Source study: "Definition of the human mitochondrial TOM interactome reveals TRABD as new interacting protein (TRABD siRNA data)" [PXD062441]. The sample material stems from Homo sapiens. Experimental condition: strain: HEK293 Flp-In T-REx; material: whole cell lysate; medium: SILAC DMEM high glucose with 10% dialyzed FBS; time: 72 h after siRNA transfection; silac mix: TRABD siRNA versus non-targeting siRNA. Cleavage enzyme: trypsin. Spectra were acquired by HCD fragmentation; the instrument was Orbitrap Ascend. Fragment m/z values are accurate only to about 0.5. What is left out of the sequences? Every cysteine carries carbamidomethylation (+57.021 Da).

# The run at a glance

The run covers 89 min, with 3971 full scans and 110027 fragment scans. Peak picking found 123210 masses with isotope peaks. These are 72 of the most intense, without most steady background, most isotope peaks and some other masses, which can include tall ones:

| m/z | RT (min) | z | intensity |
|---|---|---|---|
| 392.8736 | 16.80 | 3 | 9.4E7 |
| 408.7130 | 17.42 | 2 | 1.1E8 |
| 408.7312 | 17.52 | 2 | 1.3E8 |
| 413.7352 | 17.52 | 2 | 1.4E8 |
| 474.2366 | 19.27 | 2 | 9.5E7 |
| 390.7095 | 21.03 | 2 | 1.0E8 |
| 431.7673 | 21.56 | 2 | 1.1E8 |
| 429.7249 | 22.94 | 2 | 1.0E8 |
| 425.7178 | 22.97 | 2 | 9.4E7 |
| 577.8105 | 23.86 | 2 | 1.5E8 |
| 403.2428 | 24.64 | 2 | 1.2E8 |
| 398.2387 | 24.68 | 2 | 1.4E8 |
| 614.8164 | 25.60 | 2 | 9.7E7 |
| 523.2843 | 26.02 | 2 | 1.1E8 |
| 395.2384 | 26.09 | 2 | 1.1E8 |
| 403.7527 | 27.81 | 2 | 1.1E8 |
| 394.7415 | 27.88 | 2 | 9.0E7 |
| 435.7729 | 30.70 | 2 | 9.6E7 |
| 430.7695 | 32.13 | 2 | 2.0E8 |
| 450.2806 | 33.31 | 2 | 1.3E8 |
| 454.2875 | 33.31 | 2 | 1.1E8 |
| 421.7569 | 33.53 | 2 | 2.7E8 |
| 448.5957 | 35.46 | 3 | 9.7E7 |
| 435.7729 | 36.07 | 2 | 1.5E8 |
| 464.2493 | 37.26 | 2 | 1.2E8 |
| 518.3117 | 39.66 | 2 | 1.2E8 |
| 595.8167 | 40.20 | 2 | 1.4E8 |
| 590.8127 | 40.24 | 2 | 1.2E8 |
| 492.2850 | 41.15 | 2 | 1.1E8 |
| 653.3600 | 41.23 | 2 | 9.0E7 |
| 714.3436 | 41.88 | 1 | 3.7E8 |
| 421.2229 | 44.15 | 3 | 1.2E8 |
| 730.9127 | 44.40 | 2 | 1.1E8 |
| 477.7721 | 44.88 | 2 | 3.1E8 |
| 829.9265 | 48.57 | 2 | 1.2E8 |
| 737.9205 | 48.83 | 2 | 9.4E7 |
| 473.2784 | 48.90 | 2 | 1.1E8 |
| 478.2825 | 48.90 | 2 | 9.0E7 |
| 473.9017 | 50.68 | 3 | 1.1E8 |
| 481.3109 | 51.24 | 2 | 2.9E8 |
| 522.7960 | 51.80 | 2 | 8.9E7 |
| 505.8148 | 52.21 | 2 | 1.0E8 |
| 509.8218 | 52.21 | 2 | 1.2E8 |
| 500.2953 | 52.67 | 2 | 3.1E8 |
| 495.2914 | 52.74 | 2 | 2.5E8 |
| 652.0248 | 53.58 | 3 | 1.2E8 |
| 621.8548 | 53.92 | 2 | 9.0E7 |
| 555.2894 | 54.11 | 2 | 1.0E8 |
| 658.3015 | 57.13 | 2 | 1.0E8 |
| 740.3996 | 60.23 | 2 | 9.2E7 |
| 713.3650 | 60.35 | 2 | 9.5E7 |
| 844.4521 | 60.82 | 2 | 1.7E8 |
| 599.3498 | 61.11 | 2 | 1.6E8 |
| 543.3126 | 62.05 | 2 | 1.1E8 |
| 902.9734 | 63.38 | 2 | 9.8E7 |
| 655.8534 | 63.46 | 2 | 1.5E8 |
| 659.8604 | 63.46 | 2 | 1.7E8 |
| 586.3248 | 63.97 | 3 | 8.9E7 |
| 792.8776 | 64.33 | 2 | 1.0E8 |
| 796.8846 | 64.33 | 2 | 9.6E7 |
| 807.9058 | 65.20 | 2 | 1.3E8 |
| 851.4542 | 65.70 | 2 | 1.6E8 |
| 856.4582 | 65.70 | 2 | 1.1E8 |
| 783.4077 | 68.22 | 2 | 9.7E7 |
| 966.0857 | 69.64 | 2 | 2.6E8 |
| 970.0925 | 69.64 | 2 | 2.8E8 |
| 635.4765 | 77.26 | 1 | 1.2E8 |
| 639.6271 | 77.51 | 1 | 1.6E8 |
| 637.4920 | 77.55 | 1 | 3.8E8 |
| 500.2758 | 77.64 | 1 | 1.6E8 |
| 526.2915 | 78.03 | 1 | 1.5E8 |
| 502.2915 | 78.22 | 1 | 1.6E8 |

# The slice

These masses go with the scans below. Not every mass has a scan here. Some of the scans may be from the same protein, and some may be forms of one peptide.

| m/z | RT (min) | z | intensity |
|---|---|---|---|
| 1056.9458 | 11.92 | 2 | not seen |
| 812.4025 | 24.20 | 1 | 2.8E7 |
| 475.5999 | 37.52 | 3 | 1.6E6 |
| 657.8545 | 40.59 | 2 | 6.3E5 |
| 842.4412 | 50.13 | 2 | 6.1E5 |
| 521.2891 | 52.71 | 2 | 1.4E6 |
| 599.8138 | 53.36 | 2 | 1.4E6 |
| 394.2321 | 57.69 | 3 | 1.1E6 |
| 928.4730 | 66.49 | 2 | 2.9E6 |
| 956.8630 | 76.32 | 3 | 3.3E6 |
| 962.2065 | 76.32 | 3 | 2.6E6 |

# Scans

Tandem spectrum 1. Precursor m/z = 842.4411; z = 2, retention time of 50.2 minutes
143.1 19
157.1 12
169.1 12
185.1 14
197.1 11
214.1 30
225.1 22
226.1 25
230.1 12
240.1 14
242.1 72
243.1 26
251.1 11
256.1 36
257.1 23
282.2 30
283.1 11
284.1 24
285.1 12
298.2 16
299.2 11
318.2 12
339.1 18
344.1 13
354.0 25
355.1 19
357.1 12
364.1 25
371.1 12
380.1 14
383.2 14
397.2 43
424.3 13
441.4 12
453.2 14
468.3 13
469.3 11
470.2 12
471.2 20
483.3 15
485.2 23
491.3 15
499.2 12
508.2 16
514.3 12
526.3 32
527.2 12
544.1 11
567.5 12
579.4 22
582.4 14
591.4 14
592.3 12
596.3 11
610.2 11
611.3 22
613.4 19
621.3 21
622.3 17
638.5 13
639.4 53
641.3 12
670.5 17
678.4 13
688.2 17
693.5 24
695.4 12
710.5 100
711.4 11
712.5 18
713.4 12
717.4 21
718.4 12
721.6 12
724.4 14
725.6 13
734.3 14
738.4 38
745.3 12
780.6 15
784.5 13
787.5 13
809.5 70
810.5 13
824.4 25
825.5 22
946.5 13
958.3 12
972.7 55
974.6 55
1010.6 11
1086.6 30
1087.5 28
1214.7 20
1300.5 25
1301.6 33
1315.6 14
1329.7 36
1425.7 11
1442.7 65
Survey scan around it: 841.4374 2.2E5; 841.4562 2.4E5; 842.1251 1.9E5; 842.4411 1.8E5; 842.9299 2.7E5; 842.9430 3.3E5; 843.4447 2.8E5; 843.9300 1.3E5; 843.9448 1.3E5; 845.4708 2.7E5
Annotation: 397.2 is y3+, 526.3 is y4+, 639.4 is y5+, 738.4 is y6+, 809.5 is y7+, 972.7 is y8+, 1214.7 is y10+, 1329.7 is y11+, 1442.7 is y12+, 242.1 is b2+, 470.2 is b4+, 712.5 is b6+, 946.5 is b8+, 621.3 is y5-H2O+, 225.1 is b2-NH3+, 453.2 is b4-NH3+, 695.4 is b6-NH3+, 527.2 is y4+ M+1, 810.5 is y7+ M+1
Sequence: LQLDNQYAVLENQK(+8) (confidence 0.99)
From: Protein CDV3 homolog (CDV3, Q9UKY7)

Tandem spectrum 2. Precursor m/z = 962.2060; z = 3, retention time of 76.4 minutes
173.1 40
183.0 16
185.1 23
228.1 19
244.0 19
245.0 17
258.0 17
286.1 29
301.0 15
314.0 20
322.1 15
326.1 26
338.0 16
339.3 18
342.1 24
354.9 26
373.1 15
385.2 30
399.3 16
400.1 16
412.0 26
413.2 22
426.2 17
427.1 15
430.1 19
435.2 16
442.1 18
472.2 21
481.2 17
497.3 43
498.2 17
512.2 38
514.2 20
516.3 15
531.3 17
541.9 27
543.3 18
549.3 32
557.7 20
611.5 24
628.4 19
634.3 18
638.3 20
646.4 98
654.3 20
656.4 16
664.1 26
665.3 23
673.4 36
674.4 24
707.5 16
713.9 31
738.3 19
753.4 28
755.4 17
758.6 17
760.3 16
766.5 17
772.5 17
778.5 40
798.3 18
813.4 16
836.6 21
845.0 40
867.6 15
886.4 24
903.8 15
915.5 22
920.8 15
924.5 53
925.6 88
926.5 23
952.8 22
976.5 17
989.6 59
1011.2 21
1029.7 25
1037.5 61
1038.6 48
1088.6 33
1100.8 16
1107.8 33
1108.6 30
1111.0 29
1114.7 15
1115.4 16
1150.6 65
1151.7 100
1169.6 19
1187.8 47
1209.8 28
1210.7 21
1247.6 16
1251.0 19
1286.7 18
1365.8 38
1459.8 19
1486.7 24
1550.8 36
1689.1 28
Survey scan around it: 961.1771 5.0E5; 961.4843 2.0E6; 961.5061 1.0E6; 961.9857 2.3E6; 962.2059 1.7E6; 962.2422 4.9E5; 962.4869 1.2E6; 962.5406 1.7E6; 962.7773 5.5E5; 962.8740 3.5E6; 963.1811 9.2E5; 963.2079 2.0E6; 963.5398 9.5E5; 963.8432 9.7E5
Annotation: 549.3 is y4+, 646.4 is y5+, 989.6 is y8+, 1088.6 is y9+, 1187.8 is y10+, 1286.7 is y11+, 1486.7 is y13+, 845.0 is y15++, 1037.5 is y19++, 1115.4 is y21++, 1150.6 is y22++, 173.1 is b2+, 286.1 is b3+, 399.3 is b4+, 514.2 is b5+, 656.4 is b7+, 1365.8 is b27++, 531.3 is y4-H2O+, 628.4 is y5-H2O+ or a7+
Sequence: TALLDAAGVASLLTTAEVVVTEIPK(+8)EEK(+8) (confidence 0.99)
From: 60 kDa heat shock protein, mitochondrial (HSPD1, P10809)

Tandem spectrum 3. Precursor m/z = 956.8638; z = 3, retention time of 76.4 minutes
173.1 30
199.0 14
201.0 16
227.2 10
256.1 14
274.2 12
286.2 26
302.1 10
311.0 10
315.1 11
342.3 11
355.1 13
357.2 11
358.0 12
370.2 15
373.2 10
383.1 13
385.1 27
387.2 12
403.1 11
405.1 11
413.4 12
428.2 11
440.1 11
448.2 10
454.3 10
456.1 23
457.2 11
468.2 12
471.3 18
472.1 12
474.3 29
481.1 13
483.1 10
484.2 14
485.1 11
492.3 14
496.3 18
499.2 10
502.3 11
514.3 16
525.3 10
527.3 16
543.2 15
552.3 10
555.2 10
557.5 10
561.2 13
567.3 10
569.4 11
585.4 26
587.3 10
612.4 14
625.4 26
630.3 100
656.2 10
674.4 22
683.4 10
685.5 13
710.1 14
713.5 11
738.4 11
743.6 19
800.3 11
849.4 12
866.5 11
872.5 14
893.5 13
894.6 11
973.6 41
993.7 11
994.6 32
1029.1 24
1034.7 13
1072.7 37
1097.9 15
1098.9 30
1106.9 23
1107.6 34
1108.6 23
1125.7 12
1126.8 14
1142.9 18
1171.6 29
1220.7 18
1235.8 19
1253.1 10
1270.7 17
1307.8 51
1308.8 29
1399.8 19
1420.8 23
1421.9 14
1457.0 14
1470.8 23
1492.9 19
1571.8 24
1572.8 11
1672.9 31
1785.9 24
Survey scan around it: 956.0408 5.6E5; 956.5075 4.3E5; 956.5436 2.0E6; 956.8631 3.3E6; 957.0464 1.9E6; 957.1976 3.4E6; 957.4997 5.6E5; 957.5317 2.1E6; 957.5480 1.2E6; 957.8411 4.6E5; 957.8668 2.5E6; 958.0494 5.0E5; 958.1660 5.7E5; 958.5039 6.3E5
Compared with scan 2, the neutral mass is about 16.03 Da lighter. Recurring here: that scan's b2+, b3+ and b5+. Moved by the same mass: scan 2's y5+ to 630.3, y8+ to 973.6, y9+ to 1072.7, y10+ to 1171.6, y11+ to 1270.7.
Annotation: 405.1 is y3+, 630.3 is y5+, 743.6 is y6+, 872.5 is y7+, 973.6 is y8+, 1072.7 is y9+, 1171.6 is y10+, 1270.7 is y11+, 1399.8 is y12+, 1470.8 is y13+, 1571.8 is y14+, 1672.9 is y15+, 893.5 is y16++, 993.7 is y18++, 1029.1 is y19++, 1142.9 is y22++, 1235.8 is y24++, 173.1 is b2+, 286.2 is b3+, 514.3 is b5+, 585.4 is b6+, 713.5 is b8+, 800.3 is b17++, 849.4 is b18++, 387.2 is y3-H2O+, 612.4 is y5-H2O+, 496.3 is b5-H2O+, 1572.8 is y14+ M+1
Sequence: TALLDAAGVASLLTTAEVVVTEIPKEEK (confidence 0.99)
From: 60 kDa heat shock protein, mitochondrial (HSPD1, P10809)

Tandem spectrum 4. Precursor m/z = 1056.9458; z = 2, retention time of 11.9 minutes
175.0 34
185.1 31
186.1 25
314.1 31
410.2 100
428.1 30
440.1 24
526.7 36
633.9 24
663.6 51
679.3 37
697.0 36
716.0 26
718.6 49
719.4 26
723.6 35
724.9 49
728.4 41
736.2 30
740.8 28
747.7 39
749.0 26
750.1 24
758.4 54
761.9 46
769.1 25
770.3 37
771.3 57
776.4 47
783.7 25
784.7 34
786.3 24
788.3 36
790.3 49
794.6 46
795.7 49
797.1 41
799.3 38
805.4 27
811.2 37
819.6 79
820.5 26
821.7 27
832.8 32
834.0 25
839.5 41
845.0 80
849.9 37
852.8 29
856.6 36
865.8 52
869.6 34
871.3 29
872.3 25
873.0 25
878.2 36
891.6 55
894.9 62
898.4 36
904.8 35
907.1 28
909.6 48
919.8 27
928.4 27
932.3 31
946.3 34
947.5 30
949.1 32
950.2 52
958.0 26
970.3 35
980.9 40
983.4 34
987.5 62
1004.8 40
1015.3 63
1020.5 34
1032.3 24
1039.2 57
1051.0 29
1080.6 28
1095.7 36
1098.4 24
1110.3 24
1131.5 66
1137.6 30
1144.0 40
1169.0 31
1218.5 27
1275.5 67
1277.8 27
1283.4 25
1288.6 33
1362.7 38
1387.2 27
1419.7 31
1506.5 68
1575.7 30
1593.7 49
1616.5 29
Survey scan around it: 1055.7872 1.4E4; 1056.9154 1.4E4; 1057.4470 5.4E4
Annotation: 185.1 is y1+, 410.2 is y4+, 728.4 is y8+, 799.3 is y9+, 987.5 is y11+, 1131.5 is y13+, 1218.5 is y14+, 1275.5 is y15+, 1362.7 is y16+, 1419.7 is y17+, 1506.5 is y18+, 1593.7 is y19+, 175.0 is b2+, 1039.2 is b13+, 1616.5 is b20+, 1575.7 is y19-H2O+, 878.2 is b11-NH3+, 1098.4 is a14+
Sequence: SSGNSSSSGSGSGSTSAGSSSPGAR(+10) (confidence 0.99)
From: Aspartyl/asparaginyl beta-hydroxylase (ASPH, Q12797)

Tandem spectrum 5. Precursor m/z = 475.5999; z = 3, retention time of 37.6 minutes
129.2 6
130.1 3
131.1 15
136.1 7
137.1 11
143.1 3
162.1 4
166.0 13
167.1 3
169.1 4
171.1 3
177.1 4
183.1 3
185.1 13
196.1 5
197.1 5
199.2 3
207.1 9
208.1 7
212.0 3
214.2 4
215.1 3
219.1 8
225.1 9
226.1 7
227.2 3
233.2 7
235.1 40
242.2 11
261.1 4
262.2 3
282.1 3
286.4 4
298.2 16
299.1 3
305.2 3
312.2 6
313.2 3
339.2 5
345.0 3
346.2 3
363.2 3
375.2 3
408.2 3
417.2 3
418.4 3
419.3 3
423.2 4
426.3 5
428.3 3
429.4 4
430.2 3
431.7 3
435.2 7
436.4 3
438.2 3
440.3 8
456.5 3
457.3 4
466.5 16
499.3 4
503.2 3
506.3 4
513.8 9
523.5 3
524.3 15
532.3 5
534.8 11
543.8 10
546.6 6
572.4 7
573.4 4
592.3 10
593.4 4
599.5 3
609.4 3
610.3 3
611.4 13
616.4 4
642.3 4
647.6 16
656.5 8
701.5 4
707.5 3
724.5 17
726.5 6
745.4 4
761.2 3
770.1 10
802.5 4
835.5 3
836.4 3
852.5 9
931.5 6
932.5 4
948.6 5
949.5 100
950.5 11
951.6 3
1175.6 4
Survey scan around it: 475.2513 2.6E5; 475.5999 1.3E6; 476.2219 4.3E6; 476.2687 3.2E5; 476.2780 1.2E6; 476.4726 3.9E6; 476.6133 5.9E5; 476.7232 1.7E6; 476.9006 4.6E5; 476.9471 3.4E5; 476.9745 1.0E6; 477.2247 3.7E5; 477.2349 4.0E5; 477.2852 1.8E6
Annotation: 185.1 is y1+, 298.2 is y2+, 524.3 is y4+, 611.4 is y5+, 724.5 is y6+, 852.5 is y7+, 949.5 is y8+, 543.8 is y9++, 592.3 is y10++, 242.2 is b2+, 339.2 is b3+, 701.5 is b6+, 506.3 is y4-H2O+, 466.5 is y8-H2O++, 534.8 is y9-H2O++, 225.1 is b2-NH3+, 950.5 is y8+ M+1
Sequence: LQPHPQLSPEIR(+10) (confidence 0.99)
From: Bystin (BYSL, Q13895)

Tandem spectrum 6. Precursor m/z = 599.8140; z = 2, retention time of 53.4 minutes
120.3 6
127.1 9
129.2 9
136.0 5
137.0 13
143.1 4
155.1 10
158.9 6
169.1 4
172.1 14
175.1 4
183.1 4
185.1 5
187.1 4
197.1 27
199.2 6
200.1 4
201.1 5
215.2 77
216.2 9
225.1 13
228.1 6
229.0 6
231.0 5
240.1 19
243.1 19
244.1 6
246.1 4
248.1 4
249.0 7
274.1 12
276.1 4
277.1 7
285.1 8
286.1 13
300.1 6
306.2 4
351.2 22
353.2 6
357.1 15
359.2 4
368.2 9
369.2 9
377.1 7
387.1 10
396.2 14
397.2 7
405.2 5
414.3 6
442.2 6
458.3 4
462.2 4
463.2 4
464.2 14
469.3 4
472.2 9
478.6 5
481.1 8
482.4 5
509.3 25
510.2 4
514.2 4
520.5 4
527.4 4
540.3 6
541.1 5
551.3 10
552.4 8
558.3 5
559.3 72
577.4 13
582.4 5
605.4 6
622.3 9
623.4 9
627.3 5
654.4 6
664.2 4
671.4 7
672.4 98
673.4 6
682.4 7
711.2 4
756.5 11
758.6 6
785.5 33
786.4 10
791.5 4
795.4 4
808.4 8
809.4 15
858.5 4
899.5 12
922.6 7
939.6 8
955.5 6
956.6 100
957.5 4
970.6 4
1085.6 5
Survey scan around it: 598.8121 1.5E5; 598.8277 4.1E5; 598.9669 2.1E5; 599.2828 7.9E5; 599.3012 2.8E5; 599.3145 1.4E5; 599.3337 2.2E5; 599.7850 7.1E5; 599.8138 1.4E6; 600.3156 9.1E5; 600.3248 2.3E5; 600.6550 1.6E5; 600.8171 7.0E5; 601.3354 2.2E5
Annotation: 155.1 is y1+, 286.1 is y2+, 357.1 is y3+, 472.2 is y4+, 559.3 is y5+, 672.4 is y6+, 785.5 is y7+, 899.5 is y8+, 956.6 is y9+, 243.1 is b2+, 300.1 is b3+, 414.3 is b4+, 527.4 is b5+, 137.0 is y1-H2O+, 654.4 is y6-H2O+, 939.6 is y9-NH3+, 225.1 is b2-H2O+, 396.2 is b4-H2O+, 509.3 is b5-H2O+, 622.3 is b6-H2O+, 623.4 is b6-NH3+, 215.2 is a2+, 673.4 is y6+ M+1, 786.4 is y7+ M+1, 957.5 is y9+ M+1
Sequence: EIGNIISDAMK(+8) (confidence 0.99)
From: 60 kDa heat shock protein, mitochondrial (HSPD1, P10809)

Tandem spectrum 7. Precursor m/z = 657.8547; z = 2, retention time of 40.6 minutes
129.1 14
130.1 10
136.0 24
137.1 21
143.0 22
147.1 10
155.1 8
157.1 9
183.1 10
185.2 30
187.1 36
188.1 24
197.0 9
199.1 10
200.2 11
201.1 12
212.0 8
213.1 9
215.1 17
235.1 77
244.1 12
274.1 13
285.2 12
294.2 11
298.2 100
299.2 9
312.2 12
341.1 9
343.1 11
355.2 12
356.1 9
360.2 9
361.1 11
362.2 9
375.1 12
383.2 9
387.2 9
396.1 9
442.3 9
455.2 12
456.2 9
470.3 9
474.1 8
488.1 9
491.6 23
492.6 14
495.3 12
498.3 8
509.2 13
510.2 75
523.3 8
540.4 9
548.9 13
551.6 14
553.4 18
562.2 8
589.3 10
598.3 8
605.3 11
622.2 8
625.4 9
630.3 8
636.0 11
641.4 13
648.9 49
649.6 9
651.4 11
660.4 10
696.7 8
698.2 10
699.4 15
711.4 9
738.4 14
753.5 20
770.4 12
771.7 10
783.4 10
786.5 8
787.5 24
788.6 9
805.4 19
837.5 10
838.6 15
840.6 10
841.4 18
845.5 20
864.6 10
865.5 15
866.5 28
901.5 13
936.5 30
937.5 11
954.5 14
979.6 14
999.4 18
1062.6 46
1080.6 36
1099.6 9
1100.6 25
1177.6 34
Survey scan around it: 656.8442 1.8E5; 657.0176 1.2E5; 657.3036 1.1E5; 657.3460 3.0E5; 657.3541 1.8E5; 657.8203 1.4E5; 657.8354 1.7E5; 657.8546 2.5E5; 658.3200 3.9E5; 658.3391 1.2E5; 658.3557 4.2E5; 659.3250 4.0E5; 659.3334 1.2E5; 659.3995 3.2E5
Annotation: 185.2 is y1+, 298.2 is y2+, 510.2 is y4+, 625.4 is y5+, 753.5 is y6+, 866.5 is y7+, 979.6 is y8+, 1080.6 is y9+, 1177.6 is y10+, 589.3 is y10++, 235.1 is b2+, 805.4 is b7+, 648.9 is p-H2O++
Sequence: HPTLLQDPDLR(+10) (confidence 0.99)
From: Sorting nexin-2 (SNX2, O60749)

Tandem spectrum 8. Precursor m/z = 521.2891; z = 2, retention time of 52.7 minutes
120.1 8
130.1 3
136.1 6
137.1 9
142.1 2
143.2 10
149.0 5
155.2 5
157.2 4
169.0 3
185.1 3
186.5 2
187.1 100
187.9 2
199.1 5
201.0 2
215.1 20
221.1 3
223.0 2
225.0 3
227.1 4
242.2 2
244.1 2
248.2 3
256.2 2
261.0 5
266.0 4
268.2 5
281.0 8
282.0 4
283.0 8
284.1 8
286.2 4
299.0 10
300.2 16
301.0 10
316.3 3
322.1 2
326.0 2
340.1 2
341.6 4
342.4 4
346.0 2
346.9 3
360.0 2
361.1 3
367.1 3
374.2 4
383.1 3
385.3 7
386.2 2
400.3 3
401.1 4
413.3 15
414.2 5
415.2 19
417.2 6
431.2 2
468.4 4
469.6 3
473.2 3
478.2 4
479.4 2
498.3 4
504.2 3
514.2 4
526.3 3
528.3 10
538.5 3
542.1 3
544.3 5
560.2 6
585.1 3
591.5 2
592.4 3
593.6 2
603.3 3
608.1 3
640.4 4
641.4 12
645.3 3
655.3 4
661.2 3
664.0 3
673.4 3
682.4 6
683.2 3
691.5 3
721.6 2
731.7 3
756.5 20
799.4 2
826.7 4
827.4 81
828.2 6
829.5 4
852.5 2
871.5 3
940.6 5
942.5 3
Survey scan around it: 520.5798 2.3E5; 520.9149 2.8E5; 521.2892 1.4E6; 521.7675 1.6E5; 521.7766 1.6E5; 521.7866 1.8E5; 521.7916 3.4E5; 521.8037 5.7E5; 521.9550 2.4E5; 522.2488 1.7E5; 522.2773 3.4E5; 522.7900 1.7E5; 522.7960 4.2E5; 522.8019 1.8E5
Annotation: 155.2 is y1+, 415.2 is y3+, 528.3 is y4+, 641.4 is y5+, 756.5 is y6+, 827.4 is y7+, 940.6 is y8+, 215.1 is b2+, 286.2 is b3+, 401.1 is b4+, 514.2 is b5+, 137.1 is y1-H2O+, 268.2 is b3-H2O+, 187.1 is a2+
Sequence: TLADIIMEK(+8) (confidence 0.99)
From: Bystin (BYSL, Q13895)

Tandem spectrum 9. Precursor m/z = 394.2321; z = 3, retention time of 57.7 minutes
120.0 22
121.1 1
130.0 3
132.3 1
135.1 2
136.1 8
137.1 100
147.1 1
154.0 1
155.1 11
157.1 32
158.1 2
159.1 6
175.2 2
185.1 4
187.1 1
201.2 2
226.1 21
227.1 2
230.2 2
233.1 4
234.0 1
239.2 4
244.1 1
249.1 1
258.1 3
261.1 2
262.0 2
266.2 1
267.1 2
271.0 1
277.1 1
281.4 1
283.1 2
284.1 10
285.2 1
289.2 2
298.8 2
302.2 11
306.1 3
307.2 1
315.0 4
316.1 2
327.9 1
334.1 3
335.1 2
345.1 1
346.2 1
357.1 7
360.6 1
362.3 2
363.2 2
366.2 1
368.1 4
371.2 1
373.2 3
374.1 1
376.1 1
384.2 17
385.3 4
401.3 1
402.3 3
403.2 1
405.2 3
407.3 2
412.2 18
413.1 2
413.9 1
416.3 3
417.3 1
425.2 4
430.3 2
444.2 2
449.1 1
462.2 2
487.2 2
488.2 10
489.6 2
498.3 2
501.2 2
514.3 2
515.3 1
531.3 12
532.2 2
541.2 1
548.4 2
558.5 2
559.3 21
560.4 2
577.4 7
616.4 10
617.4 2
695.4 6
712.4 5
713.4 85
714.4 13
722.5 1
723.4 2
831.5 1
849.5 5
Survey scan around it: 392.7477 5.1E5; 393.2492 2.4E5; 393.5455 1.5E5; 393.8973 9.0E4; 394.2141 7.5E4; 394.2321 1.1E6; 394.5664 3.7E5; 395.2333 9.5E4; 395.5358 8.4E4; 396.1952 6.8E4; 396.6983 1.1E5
Annotation: 155.1 is y1+, 302.2 is y2+, 488.2 is y3+, 559.3 is y4+, 616.4 is y5+, 713.4 is y6+, 357.1 is y6++, 849.5 is y7+, 425.2 is y7++, 185.1 is b2+, 283.1 is b5++, 137.1 is y1-H2O+, 157.1 is a2+, 284.1 is y7+++ or y2-H2O+, 120.0 is imm F, 159.1 is imm W, 560.4 is y4+ M+1, 617.4 is y5+ M+1, 714.4 is y6+ M+1
Sequence: ALFK(+8)PGAWFK(+8) (confidence 0.99)
From: Bystin (BYSL, Q13895)

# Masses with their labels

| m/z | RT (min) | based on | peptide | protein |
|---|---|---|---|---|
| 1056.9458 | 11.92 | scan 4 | SSGNSSSSGSGSGSTSAGSSSPGAR(+10) | ASPH |
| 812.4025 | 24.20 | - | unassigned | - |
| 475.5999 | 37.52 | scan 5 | LQPHPQLSPEIR(+10) | BYSL |
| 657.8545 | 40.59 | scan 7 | HPTLLQDPDLR(+10) | SNX2 |
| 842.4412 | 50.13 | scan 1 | LQLDNQYAVLENQK(+8) | CDV3 |
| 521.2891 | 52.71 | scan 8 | TLADIIMEK(+8) | BYSL |
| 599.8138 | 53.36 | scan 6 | EIGNIISDAMK(+8) | HSPD1 |
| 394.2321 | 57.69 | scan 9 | ALFK(+8)PGAWFK(+8) | BYSL |
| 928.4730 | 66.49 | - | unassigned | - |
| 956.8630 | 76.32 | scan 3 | TALLDAAGVASLLTTAEVVVTEIPKEEK | HSPD1 |
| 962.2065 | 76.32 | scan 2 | TALLDAAGVASLLTTAEVVVTEIPK(+8)EEK(+8) | HSPD1 |

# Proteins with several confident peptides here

- Scans 2, 3 and 6: 2 peptides of 60 kDa heat shock protein, mitochondrial (HSPD1, P10809). These scans cover residues 181-191 and 527-554 of its 573 residues.
- Scans 5, 8 and 9: 3 peptides of Bystin (BYSL, Q13895). These scans cover residues 146-154, 279-288 and 407-418 of its 437 residues.